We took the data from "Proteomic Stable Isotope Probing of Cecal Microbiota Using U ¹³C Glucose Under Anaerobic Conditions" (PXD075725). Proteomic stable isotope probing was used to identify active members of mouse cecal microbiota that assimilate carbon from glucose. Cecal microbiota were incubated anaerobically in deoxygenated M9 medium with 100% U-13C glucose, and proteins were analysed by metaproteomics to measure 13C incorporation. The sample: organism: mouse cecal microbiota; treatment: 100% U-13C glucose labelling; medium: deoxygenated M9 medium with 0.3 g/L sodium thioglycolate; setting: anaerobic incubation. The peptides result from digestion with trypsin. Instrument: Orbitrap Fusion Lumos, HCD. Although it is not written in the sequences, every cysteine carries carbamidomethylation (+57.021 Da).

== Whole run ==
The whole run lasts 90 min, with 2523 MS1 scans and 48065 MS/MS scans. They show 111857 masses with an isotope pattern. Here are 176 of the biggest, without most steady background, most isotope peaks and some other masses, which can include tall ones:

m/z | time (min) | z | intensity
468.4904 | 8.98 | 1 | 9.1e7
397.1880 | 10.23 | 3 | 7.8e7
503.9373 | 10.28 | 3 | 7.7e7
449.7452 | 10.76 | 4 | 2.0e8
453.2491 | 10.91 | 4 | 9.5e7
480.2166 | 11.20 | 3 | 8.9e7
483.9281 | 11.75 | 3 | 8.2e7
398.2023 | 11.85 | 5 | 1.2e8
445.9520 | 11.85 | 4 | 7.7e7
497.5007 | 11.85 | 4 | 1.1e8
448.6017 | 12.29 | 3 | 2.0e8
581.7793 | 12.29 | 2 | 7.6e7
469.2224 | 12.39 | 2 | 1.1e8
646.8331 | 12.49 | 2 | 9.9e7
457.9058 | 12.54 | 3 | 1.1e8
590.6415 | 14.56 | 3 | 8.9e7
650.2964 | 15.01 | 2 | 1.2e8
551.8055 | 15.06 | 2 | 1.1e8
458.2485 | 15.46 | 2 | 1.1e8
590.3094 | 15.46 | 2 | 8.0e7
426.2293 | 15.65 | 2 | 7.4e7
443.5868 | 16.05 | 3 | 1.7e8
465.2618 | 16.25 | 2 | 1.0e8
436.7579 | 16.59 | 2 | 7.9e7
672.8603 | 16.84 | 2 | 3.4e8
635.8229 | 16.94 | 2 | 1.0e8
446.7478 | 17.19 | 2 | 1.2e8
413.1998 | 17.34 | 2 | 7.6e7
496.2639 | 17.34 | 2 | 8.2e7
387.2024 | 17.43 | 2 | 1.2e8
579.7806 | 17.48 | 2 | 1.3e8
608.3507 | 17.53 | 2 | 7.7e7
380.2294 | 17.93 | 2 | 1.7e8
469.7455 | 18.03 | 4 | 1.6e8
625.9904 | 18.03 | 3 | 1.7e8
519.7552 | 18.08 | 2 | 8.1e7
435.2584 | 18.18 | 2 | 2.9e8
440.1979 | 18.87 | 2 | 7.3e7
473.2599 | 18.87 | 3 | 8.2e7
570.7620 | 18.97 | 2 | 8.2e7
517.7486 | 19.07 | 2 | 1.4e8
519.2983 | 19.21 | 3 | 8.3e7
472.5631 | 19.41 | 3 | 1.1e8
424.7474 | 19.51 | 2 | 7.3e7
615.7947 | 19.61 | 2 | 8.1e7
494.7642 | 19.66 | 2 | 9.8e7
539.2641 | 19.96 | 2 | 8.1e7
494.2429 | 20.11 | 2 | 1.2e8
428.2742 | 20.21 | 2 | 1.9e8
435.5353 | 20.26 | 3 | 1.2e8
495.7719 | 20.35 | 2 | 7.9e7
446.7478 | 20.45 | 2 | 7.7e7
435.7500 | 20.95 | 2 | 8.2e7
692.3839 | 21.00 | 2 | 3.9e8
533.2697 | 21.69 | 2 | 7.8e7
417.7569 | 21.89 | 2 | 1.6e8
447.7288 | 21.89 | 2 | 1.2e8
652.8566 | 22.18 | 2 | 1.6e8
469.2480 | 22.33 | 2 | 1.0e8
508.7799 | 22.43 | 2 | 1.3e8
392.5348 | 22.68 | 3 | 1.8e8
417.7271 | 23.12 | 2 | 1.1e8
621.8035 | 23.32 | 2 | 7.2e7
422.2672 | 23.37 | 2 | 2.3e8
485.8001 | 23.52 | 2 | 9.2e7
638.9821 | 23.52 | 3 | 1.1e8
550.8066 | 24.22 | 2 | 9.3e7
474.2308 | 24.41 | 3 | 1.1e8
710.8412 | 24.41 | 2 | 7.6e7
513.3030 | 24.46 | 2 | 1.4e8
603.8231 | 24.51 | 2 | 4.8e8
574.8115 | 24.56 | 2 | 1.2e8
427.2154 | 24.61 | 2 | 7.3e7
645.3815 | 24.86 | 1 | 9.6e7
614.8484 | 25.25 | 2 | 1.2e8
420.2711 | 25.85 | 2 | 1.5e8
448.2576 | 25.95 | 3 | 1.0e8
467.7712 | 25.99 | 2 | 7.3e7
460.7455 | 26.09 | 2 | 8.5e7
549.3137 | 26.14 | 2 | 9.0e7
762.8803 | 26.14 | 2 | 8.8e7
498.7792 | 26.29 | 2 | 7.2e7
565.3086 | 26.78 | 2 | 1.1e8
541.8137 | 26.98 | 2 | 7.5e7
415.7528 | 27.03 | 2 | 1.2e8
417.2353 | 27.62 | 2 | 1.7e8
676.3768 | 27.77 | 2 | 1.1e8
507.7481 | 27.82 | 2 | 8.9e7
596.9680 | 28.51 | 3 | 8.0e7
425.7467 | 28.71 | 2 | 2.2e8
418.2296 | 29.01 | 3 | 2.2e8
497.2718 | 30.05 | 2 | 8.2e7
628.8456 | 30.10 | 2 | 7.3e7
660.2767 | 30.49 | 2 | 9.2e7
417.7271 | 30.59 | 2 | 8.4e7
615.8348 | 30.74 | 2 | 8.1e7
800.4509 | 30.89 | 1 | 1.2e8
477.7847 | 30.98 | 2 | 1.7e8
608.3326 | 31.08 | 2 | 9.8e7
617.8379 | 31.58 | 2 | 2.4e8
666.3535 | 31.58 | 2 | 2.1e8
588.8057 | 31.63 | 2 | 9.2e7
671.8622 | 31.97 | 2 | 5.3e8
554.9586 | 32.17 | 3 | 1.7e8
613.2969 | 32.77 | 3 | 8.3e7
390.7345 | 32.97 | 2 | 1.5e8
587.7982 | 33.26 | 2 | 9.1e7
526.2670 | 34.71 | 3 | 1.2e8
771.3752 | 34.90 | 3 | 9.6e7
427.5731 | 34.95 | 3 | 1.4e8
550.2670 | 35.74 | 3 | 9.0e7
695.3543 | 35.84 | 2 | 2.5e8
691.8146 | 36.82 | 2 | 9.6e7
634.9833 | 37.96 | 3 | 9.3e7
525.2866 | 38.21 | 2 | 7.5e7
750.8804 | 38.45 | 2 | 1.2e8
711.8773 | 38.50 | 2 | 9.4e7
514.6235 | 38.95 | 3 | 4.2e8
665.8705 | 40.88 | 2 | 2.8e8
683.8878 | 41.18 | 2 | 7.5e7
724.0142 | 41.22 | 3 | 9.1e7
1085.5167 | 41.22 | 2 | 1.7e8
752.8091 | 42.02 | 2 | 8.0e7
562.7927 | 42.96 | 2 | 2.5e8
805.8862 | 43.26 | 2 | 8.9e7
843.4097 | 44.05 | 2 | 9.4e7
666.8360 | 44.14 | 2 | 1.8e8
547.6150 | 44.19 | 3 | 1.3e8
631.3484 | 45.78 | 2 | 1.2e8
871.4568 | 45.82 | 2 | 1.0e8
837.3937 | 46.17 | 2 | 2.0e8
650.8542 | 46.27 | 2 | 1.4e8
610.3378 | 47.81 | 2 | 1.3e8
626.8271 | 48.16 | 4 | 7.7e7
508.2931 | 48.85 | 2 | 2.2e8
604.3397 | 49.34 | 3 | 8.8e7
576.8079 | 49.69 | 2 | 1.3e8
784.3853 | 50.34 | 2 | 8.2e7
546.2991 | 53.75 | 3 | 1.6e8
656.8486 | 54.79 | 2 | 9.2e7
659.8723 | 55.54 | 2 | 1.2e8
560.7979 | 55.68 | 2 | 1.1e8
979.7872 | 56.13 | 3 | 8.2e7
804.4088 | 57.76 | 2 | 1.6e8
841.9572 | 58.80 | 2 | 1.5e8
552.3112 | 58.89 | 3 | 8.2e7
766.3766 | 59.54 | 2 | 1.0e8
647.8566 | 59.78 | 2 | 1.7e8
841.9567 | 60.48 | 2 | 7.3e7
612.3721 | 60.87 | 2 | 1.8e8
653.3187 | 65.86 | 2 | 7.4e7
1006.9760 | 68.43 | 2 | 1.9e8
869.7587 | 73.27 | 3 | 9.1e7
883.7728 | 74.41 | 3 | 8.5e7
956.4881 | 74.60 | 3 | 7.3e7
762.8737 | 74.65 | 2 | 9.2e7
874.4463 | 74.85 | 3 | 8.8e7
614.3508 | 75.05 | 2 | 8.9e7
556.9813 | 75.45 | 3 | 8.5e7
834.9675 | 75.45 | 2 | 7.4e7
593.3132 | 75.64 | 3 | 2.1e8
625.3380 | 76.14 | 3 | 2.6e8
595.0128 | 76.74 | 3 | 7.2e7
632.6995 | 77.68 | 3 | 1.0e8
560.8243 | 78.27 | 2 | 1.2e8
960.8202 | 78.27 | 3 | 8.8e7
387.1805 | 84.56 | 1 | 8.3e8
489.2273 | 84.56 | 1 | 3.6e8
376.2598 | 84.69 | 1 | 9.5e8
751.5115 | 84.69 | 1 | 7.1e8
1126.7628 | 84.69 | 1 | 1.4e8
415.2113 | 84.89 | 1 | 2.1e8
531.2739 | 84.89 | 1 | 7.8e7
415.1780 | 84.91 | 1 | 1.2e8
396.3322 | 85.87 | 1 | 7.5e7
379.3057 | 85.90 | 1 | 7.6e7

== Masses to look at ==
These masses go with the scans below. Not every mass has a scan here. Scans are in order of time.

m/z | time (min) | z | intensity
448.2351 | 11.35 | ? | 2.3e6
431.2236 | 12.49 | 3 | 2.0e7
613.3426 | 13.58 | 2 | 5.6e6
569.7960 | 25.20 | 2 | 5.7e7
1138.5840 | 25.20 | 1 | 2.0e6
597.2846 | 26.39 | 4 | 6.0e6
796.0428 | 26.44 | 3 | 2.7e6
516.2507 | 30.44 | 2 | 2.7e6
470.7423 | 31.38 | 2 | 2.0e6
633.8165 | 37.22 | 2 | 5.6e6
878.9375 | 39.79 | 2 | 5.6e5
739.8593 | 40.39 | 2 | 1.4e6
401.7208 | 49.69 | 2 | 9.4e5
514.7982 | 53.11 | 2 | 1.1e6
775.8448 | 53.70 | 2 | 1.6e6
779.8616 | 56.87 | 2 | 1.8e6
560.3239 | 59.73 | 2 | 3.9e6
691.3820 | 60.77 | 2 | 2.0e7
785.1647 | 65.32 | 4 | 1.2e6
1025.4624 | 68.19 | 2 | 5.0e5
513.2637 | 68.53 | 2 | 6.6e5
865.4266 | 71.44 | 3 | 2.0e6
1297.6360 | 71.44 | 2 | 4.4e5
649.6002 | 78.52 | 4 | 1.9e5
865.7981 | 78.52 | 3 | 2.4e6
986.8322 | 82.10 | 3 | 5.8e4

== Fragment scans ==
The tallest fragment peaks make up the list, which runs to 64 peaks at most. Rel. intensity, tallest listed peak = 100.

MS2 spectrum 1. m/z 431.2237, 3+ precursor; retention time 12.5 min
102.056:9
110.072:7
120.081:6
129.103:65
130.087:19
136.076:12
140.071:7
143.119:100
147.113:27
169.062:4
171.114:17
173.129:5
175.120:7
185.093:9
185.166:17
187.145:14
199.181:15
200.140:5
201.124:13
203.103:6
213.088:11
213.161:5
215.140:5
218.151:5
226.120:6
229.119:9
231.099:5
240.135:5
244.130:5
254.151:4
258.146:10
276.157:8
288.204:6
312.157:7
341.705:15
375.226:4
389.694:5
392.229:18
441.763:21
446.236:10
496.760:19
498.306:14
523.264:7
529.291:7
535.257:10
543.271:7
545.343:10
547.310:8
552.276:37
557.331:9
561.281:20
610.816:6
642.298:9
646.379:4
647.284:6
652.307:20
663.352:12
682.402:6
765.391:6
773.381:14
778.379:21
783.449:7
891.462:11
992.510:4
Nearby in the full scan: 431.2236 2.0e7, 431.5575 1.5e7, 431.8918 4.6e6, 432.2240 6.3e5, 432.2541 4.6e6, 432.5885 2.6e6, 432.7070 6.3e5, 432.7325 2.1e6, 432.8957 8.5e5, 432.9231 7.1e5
What each peak is: 147.113: y1, 276.157: y2, 375.226: y3, 535.257: y4, 663.352: y5, 778.379: y6, 389.694: y6^2, 891.462: y7, 446.236: y7^2, 992.510: y8, 496.760: y8^2, 561.281: y9^2, 610.816: y10^2, 171.114: b2, 129.103: y1-18, 130.087: y1-17, 258.146: y2-18, 552.276: y9-18^2, 143.119: a2, 187.145: internal TL-28, 201.124: internal VE-28, 203.103: internal ET-28, 213.088: internal ET-18, 215.140: internal TL, 229.119: internal VE, 231.099: internal ET, 244.130: internal DK, 102.056: E immonium
Best hit: AVETLDKCVEK
Probability correct: 99%

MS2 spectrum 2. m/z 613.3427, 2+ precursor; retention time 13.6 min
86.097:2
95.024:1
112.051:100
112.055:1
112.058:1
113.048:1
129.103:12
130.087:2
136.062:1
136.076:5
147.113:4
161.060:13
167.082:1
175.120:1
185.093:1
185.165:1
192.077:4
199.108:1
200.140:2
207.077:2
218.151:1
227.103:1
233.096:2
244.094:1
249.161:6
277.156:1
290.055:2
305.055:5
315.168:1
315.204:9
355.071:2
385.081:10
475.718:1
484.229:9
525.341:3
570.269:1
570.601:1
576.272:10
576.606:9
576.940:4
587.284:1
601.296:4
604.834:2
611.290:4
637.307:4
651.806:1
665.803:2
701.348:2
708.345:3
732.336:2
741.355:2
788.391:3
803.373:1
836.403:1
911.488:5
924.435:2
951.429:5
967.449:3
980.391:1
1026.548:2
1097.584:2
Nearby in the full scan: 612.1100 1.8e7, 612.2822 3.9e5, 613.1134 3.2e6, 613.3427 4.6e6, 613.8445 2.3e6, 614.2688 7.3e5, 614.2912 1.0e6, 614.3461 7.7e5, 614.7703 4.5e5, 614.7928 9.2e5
What each peak is: 147.113: y1, 218.151: y2, 315.204: y3, 525.341: y5, 1026.548: y10, 1097.584: y11, 200.140: b2, 315.168: b3, 701.348: b7, 911.488: b9, 129.103: y1-18, 130.087: y1-17, 604.834: precursor-17^2, 86.097: L/I immonium
Best hit: KADGSLEPLPAK
Probability correct: 90%

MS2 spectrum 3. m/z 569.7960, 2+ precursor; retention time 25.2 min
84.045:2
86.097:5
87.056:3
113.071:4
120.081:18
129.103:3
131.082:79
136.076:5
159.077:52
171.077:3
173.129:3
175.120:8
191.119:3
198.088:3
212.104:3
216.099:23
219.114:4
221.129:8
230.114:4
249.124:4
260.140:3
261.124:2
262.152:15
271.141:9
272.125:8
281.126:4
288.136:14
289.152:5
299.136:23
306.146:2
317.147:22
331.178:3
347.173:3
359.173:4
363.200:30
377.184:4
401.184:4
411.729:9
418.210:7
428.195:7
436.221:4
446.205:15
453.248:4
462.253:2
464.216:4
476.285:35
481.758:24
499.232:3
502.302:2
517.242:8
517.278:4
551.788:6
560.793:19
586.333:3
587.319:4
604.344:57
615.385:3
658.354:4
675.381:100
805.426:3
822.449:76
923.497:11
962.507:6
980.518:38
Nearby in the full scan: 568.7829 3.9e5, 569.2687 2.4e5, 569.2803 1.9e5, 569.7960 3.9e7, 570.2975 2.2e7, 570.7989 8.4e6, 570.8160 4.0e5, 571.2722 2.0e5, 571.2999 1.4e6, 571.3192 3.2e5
What each peak is: 175.120: y1, 262.152: y2, 363.200: y3, 476.285: y4, 604.344: y5, 675.381: y6, 822.449: y7, 411.729: y7^2, 923.497: y8, 462.253: y8^2, 980.518: y9, 159.077: b2, 216.099: b3, 317.147: b4, 464.216: b5, 586.333: y5-18, 587.319: y5-17, 658.354: y6-17, 805.426: y7-17, 453.248: y8-18^2, 962.507: y9-18, 481.758: y9-18^2, 517.278: y10-18^2, 198.088: b3-18, 299.136: b4-18, 446.205: b5-18, 517.242: b6-18, 131.082: a2, 289.152: a4, 436.221: a5, 560.793: precursor-18^2, 191.119: internal FA-28, 212.104: internal AGT-18, 219.114: internal FA, 221.129: internal TF-28, 230.114: internal AGT, 249.124: internal TF, 288.136: internal GTF-18, 306.146: internal GTF, 347.173: internal FAQ, 377.184: internal AGTF, 84.045: Q-17 immonium, 86.097: L/I immonium, 120.081: F immonium
Best hit: SAGTFAQLTSR
Probability correct: 99%

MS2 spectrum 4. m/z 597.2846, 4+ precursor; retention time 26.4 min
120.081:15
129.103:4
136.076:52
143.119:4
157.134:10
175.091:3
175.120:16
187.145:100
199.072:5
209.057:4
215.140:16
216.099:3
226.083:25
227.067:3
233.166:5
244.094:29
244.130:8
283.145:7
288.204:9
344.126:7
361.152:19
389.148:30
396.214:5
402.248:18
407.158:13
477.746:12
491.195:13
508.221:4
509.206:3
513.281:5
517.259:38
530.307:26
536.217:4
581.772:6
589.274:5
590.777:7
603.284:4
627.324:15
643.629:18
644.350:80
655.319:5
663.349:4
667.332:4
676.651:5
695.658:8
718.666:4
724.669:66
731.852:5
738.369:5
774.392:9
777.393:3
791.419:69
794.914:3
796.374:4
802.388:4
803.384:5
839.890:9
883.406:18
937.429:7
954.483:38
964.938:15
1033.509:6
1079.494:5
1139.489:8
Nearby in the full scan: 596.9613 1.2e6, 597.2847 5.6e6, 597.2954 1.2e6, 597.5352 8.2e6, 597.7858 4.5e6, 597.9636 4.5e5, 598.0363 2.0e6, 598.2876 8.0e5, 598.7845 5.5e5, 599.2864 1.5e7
What each peak is: 175.120: y1, 1033.509: y8, 517.259: y8^2, 603.284: y10^2, 667.332: y11^2, 731.852: y12^2, 796.374: y13^2, 839.890: y14^2, 883.406: y15^2, 589.274: y15^3, 964.938: y16^2, 643.629: y16^3, 676.651: y17^3, 695.658: y18^3, 724.669: y19^3, 215.140: b2, 187.145: a2, 244.130: internal SGV, 120.081: F immonium, 136.076: Y immonium
Best hit: TISGVYSSEEKGDPEFEEARR
Probability correct: 99%

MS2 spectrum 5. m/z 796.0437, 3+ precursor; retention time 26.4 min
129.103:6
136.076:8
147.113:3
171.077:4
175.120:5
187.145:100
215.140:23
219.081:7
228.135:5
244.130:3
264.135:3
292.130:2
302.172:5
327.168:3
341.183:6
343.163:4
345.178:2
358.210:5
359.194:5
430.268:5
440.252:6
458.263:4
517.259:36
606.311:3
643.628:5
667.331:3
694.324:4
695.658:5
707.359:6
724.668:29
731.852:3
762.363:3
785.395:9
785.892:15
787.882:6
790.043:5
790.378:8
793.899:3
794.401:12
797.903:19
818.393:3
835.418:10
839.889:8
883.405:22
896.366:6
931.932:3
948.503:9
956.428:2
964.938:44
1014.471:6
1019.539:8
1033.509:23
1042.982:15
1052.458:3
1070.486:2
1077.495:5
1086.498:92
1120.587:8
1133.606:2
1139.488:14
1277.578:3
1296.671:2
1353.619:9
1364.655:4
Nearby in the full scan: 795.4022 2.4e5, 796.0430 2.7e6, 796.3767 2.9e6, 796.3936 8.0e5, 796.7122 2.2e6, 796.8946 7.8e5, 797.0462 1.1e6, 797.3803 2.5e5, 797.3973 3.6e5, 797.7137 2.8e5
Same neutral mass as scan 4, in a different charge state and at about the same time. Recurring here: that scan's y8^2, y11^2, y12^2, y14^2, y15^2, y16^2, y18^3 and y19^3.
What each peak is: 175.120: y1, 1033.509: y8, 517.259: y8^2, 667.331: y11^2, 731.852: y12^2, 839.889: y14^2, 883.405: y15^2, 964.938: y16^2, 1014.471: y17^2, 1042.982: y18^2, 695.658: y18^3, 1086.498: y19^2, 724.668: y19^3, 762.363: y20^3, 215.140: b2, 302.172: b3, 359.194: b4, 458.263: b5, 1353.619: b13, 956.428: y16-17^2, 1077.495: y19-18^2, 341.183: b4-18, 440.252: b5-18, 187.145: a2, 430.268: a5, 790.043: precursor-18^3, 244.130: internal SGV, 136.076: Y immonium, 790.378: precursor-18^3 13C
Best hit: TISGVYSSEEKGDPEFEEARR
Probability correct: 99%
Probably co-isolated: LNDETAIQTTADATK [z=2] - 147.113: y1, 228.135: b2, 343.163: b3, 606.311: y6, 707.359: y7, 835.418: y8, 948.503: y9, 1019.539: y10, 1120.587: y11, 1364.655: y13

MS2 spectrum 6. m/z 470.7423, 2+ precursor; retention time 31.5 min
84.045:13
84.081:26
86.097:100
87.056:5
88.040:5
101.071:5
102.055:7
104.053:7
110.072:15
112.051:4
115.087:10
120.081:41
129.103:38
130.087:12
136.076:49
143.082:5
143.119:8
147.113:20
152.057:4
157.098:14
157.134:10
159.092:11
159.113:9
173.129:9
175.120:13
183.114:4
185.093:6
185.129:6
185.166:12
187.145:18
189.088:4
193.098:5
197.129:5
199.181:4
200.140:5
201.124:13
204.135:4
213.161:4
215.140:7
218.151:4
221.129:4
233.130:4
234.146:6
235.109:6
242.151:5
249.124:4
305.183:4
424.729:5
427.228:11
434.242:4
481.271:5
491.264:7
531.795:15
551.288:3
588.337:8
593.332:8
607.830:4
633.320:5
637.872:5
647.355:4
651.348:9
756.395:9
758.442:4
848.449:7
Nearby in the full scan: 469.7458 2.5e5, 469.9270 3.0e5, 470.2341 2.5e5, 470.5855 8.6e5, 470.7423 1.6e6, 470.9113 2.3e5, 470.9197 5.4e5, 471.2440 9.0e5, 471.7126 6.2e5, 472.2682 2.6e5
What each peak is: 147.113: y1, 218.151: y2, 593.332: y5, 756.395: y6, 427.228: y7^2, 185.093: b2, 129.103: y1-18, 130.087: y1-17, 201.124: y2-17, 157.098: a2, 157.134: internal IA-28, 185.129: internal IA, 84.081: K-17 immonium, 86.097: L/I immonium, 88.040: D immonium, 120.081: F immonium, 136.076: Y immonium
Best hit: SPYFDIAK
Probability correct: 99%
Probably co-isolated: KAAYLDTGVWASK [z=3] - 200.140: b2, 234.146: y2, 305.183: y3, 434.242: b4, 491.264: y4, 647.355: y6

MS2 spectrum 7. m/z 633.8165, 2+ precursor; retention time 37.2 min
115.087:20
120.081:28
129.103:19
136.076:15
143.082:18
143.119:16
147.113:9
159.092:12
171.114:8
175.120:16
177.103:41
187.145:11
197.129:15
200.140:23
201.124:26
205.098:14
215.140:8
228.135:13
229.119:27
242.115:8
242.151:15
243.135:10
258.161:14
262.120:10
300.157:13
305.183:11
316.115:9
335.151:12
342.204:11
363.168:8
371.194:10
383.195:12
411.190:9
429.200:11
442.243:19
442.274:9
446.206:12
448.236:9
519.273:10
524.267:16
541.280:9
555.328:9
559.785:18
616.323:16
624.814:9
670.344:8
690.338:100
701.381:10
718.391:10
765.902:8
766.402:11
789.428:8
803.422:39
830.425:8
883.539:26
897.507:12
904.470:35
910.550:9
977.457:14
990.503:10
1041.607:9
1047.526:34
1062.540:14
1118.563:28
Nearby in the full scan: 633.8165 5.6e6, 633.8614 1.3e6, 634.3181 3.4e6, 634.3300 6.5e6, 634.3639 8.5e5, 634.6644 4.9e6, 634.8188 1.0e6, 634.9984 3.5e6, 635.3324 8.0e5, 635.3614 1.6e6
What each peak is: 175.120: y1, 335.151: y2, 448.236: y3, 519.273: y4, 690.338: y6, 803.422: y7, 904.470: y8, 1062.540: y10, 205.098: b2, 262.120: b3, 363.168: b4, 446.206: b5-18, 177.103: a2, 624.814: precursor-18^2, 120.081: F immonium
Best hit: GFGTTIGNAICR
Probability correct: 99%
Probably co-isolated: AAVEEGIIAGGGSAYIHASK [z=3] - 143.082: b2, 147.113: y1, 242.151: b3, 305.183: y3, 371.194: b4, 442.243: y4, 555.328: y5, 670.344: b7, 718.391: y6, 789.428: y7, 990.503: y10, 1047.526: y11, 1118.563: y12

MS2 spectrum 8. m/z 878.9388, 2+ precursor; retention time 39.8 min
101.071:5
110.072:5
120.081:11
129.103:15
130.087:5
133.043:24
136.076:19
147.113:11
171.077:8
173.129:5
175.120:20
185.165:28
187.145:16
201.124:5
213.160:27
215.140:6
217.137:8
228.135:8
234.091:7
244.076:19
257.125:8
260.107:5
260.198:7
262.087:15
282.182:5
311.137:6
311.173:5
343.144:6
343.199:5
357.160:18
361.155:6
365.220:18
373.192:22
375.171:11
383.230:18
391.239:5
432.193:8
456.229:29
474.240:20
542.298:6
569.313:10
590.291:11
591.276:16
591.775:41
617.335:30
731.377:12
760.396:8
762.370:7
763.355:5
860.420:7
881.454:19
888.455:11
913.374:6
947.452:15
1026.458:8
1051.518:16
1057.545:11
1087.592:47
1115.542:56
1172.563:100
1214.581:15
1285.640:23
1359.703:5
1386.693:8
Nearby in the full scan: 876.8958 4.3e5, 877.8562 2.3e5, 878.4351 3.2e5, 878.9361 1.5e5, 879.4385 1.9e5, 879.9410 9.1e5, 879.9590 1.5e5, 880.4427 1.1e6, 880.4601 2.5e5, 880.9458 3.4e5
What each peak is: 175.120: y1, 590.291: y5, 760.396: y7, 888.455: y8, 1051.518: y9, 1214.581: y10, 215.140: b2, 343.199: b3, 542.298: b5, 762.370: y13-18^2, 187.145: a2, 101.071: Q immonium, 136.076: Y immonium
Best hit: TIQQAYYQAVSAQER with an M+1 precursor
Probability correct: 99%

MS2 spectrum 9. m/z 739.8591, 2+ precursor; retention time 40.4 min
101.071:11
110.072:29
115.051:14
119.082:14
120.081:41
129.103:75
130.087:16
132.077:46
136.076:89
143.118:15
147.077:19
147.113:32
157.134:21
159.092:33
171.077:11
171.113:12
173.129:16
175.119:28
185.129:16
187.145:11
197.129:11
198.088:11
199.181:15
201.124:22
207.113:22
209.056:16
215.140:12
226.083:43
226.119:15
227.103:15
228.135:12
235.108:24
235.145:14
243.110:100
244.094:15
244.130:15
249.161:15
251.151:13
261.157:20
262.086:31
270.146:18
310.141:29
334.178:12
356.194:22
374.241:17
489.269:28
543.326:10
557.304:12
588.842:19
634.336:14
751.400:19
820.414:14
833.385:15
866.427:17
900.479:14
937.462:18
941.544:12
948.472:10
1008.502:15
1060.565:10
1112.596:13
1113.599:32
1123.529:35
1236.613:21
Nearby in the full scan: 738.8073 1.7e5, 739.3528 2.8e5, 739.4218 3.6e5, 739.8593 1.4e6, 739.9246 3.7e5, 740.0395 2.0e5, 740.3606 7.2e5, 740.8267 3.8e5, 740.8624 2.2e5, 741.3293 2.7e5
What each peak is: 147.113: y1, 261.157: y2, 374.241: y3, 489.269: y4, 751.400: y6, 866.427: y7, 937.462: y8, 1008.502: y9, 1123.529: y10, 1236.613: y11, 243.110: b2, 356.194: b3, 129.103: y1-18, 130.087: y1-17, 244.130: y2-17, 226.083: b2-17, 101.071: Q immonium, 136.076: Y immonium
Best hit: NQIDAADYVDLNK
Probability correct: 99%

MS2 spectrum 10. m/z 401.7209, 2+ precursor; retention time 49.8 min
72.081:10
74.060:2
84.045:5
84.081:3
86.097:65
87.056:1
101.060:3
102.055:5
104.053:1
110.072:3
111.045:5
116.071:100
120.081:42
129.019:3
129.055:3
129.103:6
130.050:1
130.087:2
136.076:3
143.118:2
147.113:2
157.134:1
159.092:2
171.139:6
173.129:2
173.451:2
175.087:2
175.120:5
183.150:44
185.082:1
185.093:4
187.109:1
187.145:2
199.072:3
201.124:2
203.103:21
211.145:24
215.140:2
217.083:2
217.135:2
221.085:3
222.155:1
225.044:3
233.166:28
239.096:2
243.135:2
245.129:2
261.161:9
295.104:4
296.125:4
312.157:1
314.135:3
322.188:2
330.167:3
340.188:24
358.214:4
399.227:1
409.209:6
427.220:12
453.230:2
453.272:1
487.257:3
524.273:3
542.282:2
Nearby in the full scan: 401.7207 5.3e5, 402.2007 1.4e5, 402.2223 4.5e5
What each peak is: 116.071: y1, 203.103: y2, 542.282: y5, 261.161: b2, 358.214: b3, 185.093: y2-18, 314.135: y3-18, 427.220: y4-18, 524.273: y5-18, 233.166: a2, 183.150: internal PI-28, 199.072: internal ES-18, 211.145: internal PI, 215.140: internal IE-28, 217.083: internal ES, 217.135: internal FP-28, 243.135: internal IE, 245.129: internal FP, 312.157: internal IES-18, 330.167: internal IES, 340.188: internal PIE, 487.257: internal FPIE, 84.045: E-18 immonium, 86.097: L/I immonium, 102.055: E immonium, 120.081: F immonium
Best hit: IFPIESP
Probability correct: 80%
Other possibilities: something unlisted (20%)

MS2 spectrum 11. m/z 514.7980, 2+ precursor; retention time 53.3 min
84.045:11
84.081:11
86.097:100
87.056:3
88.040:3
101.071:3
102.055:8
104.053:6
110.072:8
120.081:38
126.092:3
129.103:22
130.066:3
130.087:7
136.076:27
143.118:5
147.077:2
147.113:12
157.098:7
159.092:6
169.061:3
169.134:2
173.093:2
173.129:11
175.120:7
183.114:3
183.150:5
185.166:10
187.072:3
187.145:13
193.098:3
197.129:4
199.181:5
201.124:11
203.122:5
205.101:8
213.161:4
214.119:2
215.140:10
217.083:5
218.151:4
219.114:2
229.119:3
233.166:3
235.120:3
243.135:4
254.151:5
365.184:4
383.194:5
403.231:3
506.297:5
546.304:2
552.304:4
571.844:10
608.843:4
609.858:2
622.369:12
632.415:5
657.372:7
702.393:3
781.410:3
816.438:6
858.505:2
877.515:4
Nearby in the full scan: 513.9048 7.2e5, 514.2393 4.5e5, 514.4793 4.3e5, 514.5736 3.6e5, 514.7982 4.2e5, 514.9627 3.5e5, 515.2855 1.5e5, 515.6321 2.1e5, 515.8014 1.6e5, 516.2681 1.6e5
What each peak is: no assignments
Best hit: no reliable match

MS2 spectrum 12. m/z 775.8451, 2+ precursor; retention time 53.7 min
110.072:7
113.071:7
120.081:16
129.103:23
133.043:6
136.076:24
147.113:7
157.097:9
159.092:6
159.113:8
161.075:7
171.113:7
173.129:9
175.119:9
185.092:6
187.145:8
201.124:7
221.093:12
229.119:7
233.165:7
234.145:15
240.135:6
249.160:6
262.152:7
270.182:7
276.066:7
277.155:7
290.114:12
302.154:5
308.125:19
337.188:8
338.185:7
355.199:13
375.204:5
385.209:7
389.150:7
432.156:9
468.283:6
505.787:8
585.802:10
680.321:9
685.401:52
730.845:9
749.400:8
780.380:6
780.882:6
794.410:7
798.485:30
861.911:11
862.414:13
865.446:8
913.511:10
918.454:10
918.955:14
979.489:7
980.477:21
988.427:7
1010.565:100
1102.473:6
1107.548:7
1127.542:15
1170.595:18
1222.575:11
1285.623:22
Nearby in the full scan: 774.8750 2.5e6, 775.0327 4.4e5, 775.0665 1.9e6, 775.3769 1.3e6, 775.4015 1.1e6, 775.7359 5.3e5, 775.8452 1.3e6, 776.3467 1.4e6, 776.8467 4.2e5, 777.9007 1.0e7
What each peak is: 147.113: y1, 234.145: y2, 988.427: y8, 1102.473: y9, 302.154: b3, 129.103: y1-18, 161.075: a2, 120.081: F immonium, 136.076: Y immonium
Best hit: GMIFNGEEFYESK
Probability correct: 90%
Probably co-isolated: YGSLFDATQTMVSK [z=2] - 221.093: b2, 308.125: b3, 794.410: y7, 865.446: y8, 980.477: y9, 1127.542: y10

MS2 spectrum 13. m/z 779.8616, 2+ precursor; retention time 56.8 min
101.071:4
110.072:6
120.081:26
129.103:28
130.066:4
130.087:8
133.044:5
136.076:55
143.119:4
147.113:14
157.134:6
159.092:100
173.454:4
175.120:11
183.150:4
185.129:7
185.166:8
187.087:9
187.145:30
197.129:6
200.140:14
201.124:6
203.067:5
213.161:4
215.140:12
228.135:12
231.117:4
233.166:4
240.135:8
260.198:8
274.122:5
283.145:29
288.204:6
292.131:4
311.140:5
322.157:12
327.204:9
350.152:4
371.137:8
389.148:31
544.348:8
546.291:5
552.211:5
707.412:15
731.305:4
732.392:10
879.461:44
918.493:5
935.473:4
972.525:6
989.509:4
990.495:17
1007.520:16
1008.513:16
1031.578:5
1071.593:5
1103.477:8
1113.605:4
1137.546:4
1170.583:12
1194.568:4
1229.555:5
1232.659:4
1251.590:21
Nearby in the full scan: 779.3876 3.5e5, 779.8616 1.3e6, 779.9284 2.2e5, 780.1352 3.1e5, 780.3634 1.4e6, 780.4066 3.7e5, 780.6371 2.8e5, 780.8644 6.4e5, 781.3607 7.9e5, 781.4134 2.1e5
What each peak is: 147.113: y1, 260.198: y2, 544.348: y5, 707.412: y6, 879.461: y8, 1007.520: y9, 1170.583: y10, 203.067: b2, 389.148: b3, 552.211: b4, 129.103: y1-18, 130.087: y1-17, 989.509: y9-18, 990.495: y9-17, 371.137: b3-18, 200.140: internal NI-28, 228.135: internal NI, 292.131: internal YQ, 322.157: internal WY-28, 350.152: internal WY, 101.071: Q immonium, 136.076: Y immonium, 159.092: W immonium
Best hit: SDWYQGDYGNILK
Probability correct: 99%

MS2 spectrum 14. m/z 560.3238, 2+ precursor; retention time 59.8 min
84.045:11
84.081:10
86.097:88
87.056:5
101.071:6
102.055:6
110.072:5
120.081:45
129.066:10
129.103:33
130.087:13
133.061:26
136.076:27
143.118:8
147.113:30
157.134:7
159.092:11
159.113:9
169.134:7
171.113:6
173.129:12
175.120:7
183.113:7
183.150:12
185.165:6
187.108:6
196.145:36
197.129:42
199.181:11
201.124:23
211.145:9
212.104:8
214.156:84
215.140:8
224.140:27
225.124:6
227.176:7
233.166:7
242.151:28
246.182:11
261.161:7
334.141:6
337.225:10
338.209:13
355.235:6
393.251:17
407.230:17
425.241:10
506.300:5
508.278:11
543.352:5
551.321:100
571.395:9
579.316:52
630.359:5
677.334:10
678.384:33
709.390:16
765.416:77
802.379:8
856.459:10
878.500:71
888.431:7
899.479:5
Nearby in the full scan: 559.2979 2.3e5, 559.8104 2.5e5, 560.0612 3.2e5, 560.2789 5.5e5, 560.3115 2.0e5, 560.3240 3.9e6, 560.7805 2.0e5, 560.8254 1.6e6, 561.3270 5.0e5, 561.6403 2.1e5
What each peak is: 147.113: y1, 246.182: y2, 393.251: y3, 508.278: y4, 579.316: y5, 678.384: y6, 765.416: y7, 878.500: y8, 242.151: b2, 355.235: b3, 129.103: y1-18, 130.087: y1-17, 224.140: b2-18, 225.124: b2-17, 337.225: b3-18, 338.209: b3-17, 425.241: b4-17, 709.390: b7-18, 856.459: b8-18, 101.071: a1, 214.156: a2, 551.321: precursor-18^2, 143.118: internal VA-28, 159.113: internal SV-28, 171.113: internal VA, 173.129: internal LS-28, 183.113: internal LS-18, 187.108: internal SV, 199.181: internal IL-28, 201.124: internal LS, 227.176: internal IL, 334.141: internal ADF, 84.045: Q-17 immonium, 84.081: K-17 immonium, 86.097: L/I immonium, 120.081: F immonium
Best hit: QILSVADFVK
Probability correct: 99%

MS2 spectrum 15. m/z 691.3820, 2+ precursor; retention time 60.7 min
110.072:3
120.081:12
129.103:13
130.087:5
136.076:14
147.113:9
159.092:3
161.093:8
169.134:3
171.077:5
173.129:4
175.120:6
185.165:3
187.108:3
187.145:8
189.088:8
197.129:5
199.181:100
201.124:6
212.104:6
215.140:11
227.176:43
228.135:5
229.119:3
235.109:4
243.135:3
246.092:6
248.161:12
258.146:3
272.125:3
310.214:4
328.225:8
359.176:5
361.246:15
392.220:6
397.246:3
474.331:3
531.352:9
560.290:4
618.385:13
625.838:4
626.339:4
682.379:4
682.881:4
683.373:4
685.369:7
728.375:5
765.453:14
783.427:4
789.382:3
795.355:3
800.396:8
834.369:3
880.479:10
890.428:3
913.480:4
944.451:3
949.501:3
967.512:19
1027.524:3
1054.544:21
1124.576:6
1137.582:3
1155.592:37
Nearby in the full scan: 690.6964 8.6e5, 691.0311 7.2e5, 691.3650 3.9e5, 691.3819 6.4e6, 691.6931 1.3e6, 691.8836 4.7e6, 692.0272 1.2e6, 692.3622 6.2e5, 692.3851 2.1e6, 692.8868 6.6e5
What each peak is: no assignments
Best hit: no reliable match

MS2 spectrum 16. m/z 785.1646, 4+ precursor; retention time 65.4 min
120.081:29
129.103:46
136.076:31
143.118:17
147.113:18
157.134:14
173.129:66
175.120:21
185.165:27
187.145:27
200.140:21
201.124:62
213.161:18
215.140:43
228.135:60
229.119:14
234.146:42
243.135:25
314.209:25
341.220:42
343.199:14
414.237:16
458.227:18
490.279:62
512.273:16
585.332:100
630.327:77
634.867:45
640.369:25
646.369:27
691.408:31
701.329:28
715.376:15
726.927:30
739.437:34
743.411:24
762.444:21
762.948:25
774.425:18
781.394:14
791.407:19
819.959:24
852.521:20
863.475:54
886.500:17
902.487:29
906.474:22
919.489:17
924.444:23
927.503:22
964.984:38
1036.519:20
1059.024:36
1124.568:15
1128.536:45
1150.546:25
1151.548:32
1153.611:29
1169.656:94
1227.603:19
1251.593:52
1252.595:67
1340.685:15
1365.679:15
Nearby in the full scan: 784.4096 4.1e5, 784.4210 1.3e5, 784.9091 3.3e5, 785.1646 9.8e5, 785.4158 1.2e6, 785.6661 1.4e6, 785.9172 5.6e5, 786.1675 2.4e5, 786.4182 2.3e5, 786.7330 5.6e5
What each peak is: 147.113: y1, 234.146: y2, 886.500: y9, 1169.656: y12, 585.332: y12^2, 634.867: y13^2, 691.408: y14^2, 726.927: y15^2, 762.444: y16^2, 819.959: y17^2, 863.475: y18^2, 927.503: y19^2, 343.199: b3, 640.369: b6, 739.437: b7, 852.521: b8, 1153.611: b11, 129.103: y1-18, 228.135: internal VGA, 341.220: internal VGAL, 762.948: y16^2 13C
Best hit: VKDPSLVIDGEMQSDAAIVPSVGALKAPDSK
Probability correct: 99%

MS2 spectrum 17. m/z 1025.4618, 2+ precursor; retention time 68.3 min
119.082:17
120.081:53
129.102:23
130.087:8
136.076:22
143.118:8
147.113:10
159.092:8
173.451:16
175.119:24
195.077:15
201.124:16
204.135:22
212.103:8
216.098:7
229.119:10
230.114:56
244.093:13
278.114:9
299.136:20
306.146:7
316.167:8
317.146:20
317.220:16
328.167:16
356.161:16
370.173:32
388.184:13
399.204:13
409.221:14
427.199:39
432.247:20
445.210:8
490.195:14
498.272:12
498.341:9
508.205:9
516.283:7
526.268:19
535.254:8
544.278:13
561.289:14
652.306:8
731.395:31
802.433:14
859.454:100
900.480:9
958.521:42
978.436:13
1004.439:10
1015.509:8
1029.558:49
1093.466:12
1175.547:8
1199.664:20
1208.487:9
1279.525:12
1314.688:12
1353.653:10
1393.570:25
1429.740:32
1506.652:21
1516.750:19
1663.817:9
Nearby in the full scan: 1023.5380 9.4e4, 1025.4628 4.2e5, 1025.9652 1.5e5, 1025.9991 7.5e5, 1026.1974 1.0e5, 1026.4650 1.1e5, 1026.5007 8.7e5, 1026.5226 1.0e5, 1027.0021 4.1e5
What each peak is: 175.119: y1, 409.221: y3, 652.306: y6, 978.436: y8, 1093.466: y9, 1208.487: y10, 1279.525: y11, 1393.570: y12, 1506.652: y13, 445.210: b4, 544.278: b5, 356.161: b3-18, 427.199: b4-18, 526.268: b5-18, 516.283: a5, 244.093: internal GAD, 316.167: internal PFA, 120.081: F immonium, 136.076: Y immonium
Best hit: EPFAVINADDYYGADSFR
Probability correct: 99%
Probably co-isolated: TQSAFSDDGLAVGAGLEDLGK [z=2] - 147.113: y1, 204.135: y2, 230.114: b2, 317.146: b3, 317.220: y3, 388.184: b4, 432.247: y4, 535.254: b5, 561.289: y5, 731.395: y7, 802.433: y8, 859.454: y9, 958.521: y10, 1029.558: y11, 1199.664: y13, 1314.688: y14, 1516.750: y16, 1663.817: y17

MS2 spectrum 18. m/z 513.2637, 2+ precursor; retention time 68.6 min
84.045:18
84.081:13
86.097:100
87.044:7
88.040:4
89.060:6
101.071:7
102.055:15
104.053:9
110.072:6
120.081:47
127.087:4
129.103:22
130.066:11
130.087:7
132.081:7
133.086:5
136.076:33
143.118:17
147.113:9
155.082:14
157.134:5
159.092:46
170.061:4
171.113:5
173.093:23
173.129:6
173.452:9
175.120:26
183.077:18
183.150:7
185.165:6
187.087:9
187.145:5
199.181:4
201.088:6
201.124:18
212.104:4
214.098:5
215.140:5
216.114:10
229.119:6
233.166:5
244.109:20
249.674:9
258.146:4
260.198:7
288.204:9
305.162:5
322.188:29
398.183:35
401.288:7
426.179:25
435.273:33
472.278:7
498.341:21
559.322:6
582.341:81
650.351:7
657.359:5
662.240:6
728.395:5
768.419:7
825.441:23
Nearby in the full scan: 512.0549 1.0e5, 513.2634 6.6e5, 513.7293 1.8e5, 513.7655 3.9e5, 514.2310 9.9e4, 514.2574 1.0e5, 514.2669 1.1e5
What each peak is: 175.120: y1, 322.188: y2, 435.273: y3, 582.341: y4, 768.419: y5, 825.441: y6, 201.088: b2, 305.162: y2-17, 183.077: b2-18, 426.179: b4-18, 102.055: a1, 173.093: a2, 216.114: internal GW-28, 244.109: internal GW, 84.045: E-18 immonium, 86.097: L/I immonium, 120.081: F immonium, 159.092: W immonium
Best hit: EAGWFIFR
Probability correct: 99%

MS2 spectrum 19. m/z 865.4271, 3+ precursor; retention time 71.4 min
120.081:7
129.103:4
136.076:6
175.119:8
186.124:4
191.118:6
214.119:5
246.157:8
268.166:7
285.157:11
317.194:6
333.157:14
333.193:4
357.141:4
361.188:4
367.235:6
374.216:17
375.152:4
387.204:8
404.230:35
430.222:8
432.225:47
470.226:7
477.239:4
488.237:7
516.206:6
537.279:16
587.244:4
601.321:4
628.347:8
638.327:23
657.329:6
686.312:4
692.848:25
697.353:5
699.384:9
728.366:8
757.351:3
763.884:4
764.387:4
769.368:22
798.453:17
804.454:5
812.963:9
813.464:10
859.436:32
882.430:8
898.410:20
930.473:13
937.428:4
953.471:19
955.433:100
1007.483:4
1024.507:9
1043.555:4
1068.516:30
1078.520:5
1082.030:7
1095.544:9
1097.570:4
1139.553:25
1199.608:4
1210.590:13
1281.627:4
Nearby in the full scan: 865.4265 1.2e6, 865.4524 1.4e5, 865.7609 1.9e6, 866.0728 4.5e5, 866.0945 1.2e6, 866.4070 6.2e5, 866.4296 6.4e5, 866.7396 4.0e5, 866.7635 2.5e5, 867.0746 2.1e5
What each peak is: 175.119: y1, 246.157: y2, 317.194: y3, 374.216: y4, 537.279: y5, 638.327: y6, 769.368: y7, 898.410: y8, 955.433: y9, 1068.516: y10, 1139.553: y11, 1210.590: y12, 1281.627: y13, 1082.030: y22^2, 333.157: b4, 432.225: b5, 628.347: b7, 699.384: b8, 798.453: b9, 1199.608: b13, 937.428: y9-18, 1024.507: y21-18^2, 191.118: a2, 404.230: a5, 214.119: internal GGV, 268.166: internal PVA, 361.188: internal FGGV, 367.235: internal VPVA, 120.081: F immonium, 136.076: Y immonium
Best hit: AFGGVPVAVTNDANAAALGEMTYGAAR
Probability correct: 99%
Probably co-isolated: ASDTIISAASCTTNCLAPMADALNK [z=3] - 375.152: b4, 488.237: b5, 601.321: b6, 859.436: y8, 930.473: y9, 1043.555: y10

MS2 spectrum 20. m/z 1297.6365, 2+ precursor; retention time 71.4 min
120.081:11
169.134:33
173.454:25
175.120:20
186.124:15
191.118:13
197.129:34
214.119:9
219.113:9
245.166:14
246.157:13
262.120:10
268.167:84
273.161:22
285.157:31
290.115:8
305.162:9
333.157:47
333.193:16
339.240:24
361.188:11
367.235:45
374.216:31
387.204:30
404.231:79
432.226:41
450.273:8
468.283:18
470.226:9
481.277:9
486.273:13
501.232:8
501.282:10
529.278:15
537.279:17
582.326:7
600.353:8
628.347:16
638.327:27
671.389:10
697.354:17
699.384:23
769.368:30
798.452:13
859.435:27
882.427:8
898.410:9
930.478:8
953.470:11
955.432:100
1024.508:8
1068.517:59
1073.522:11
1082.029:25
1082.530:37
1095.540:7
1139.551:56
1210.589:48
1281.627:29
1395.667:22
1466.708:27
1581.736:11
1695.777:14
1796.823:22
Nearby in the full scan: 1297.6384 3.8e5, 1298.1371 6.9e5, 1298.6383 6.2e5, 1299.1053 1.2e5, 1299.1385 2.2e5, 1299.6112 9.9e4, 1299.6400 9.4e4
The same neutral mass as scan 19, at another charge and at about the same time. Shared peaks include scan 19's y7, y8, y9, y10, y11, y12, y13 and y22^2.
What each peak is: 175.120: y1, 246.157: y2, 374.216: y4, 537.279: y5, 638.327: y6, 769.368: y7, 898.410: y8, 955.432: y9, 1068.517: y10, 1139.551: y11, 1210.589: y12, 1281.627: y13, 1395.667: y14, 1466.708: y15, 1581.736: y16, 1695.777: y17, 1796.823: y18, 1082.029: y22^2, 219.113: b2, 333.157: b4, 432.226: b5, 529.278: b6, 628.347: b7, 699.384: b8, 798.452: b9, 1024.508: y21-18^2, 1073.522: y22-17^2, 191.118: a2, 305.162: a4, 404.231: a5, 501.282: a6, 600.353: a7, 671.389: a8, 169.134: internal VP-28, 197.129: internal VP, 214.119: internal GGV, 262.120: internal FGG, 268.167: internal PVA, 361.188: internal FGGV, 367.235: internal VPVA, 468.283: internal PVAVT, 582.326: internal PVAVTN, 120.081: F immonium, 1082.530: y22^2 13C
Best hit: AFGGVPVAVTNDANAAALGEMTYGAAR
Probability correct: 99%

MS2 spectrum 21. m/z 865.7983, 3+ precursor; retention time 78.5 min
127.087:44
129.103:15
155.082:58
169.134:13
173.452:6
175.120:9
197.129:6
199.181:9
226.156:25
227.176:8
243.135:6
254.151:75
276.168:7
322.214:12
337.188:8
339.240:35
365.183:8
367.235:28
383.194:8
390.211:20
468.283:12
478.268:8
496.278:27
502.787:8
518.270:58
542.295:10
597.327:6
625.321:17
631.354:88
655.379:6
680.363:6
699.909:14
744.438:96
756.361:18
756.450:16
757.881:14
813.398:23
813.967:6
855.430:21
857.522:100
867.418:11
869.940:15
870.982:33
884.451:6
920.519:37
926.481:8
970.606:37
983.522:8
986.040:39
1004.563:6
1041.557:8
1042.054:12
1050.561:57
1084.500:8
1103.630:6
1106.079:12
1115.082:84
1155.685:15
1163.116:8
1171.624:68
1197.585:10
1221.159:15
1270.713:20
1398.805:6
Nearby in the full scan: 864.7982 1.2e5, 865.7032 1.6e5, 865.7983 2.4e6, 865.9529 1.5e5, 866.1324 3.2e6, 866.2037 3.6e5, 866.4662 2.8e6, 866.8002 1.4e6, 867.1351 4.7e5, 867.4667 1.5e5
What each peak is: 175.120: y1, 276.168: y2, 390.211: y3, 518.270: y4, 631.354: y5, 744.438: y6, 857.522: y7, 970.606: y8, 1155.685: y10, 1270.713: y11, 1398.805: y12, 699.909: y12^2, 756.450: y13^2, 813.967: y14^2, 870.982: y15^2, 920.519: y16^2, 986.040: y17^2, 1050.561: y18^2, 1115.082: y19^2, 1171.624: y20^2, 1221.159: y21^2, 155.082: b2, 254.151: b3, 367.235: b4, 496.278: b5, 625.321: b6, 756.361: b7, 855.430: b8, 1084.500: b10, 1197.585: b11, 813.398: b15^2, 869.940: b16^2, 926.481: b17^2, 1041.557: y18-18^2, 1042.054: y18-17^2, 1106.079: y19-18^2, 1163.116: y20-17^2, 478.268: b5-18, 127.087: a2, 226.156: a3, 339.240: a4, 468.283: a5, 597.327: a6, 169.134: internal PV-28, 197.129: internal PV, 199.181: internal IL-28, 227.176: internal IL, 243.135: internal LE
Best hit: GPVLEEMVNDLKDGQILLIQNTR
Probability correct: 99%

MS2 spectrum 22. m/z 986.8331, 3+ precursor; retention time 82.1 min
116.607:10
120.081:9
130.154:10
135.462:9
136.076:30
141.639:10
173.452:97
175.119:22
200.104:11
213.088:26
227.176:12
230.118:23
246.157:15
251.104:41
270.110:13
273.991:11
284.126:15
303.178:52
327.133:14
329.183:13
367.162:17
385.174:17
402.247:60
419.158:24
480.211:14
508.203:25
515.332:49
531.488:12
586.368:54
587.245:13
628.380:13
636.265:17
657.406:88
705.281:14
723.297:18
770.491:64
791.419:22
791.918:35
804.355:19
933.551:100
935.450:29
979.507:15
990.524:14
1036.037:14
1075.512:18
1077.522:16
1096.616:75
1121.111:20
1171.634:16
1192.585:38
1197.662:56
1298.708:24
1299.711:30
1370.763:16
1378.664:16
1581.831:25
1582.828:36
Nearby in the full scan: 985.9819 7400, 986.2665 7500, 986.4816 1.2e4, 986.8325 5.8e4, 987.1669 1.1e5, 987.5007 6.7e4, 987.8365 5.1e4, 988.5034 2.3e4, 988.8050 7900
What each peak is: 175.119: y1, 246.157: y2, 303.178: y3, 402.247: y4, 515.332: y5, 586.368: y6, 657.406: y7, 770.491: y8, 933.551: y9, 1096.616: y10, 1197.662: y11, 1298.708: y12, 1581.831: y15, 791.419: y15^2, 508.203: b5, 636.265: b6, 723.297: b7, 935.450: b9, 1192.585: b12, 419.158: b4-18, 705.281: b7-18, 804.355: b8-18, 1075.512: b11-18, 251.104: a2, 480.211: a5, 200.104: internal AQ, 213.088: internal PD, 284.126: internal PDA, 327.133: internal YY, 329.183: internal SAVA, 385.174: internal PDAT, 136.076: Y immonium, 791.918: y15^2 13C, 1299.711: y12 13C, 1582.828: y15 13C
Best hit: DYSAAQSVLSAVANPDATTYYLAAIVGAR
Probability correct: 99%

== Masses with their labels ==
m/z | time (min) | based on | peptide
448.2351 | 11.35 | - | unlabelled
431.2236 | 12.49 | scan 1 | AVETLDKCVEK
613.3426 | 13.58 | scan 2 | KADGSLEPLPAK
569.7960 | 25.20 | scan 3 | SAGTFAQLTSR
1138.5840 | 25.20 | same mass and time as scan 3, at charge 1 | SAGTFAQLTSR
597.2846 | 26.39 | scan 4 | TISGVYSSEEKGDPEFEEARR
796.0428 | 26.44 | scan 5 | TISGVYSSEEKGDPEFEEARR
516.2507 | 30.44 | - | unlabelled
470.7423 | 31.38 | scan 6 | SPYFDIAK
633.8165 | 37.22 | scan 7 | GFGTTIGNAICR
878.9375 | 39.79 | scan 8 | TIQQAYYQAVSAQER with an M+1 precursor
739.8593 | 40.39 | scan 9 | NQIDAADYVDLNK
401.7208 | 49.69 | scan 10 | IFPIESP (uncertain)
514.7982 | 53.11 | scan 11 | unlabelled
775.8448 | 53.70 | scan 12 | GMIFNGEEFYESK
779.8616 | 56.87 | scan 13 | SDWYQGDYGNILK
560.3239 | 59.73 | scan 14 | QILSVADFVK
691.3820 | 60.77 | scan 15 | unlabelled
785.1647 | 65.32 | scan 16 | VKDPSLVIDGEMQSDAAIVPSVGALKAPDSK
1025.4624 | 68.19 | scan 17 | EPFAVINADDYYGADSFR
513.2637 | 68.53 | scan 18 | EAGWFIFR
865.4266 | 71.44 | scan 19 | AFGGVPVAVTNDANAAALGEMTYGAAR
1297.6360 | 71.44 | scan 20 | AFGGVPVAVTNDANAAALGEMTYGAAR
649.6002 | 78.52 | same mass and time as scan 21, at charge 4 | GPVLEEMVNDLKDGQILLIQNTR
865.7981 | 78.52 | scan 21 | GPVLEEMVNDLKDGQILLIQNTR
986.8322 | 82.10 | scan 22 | DYSAAQSVLSAVANPDATTYYLAAIVGAR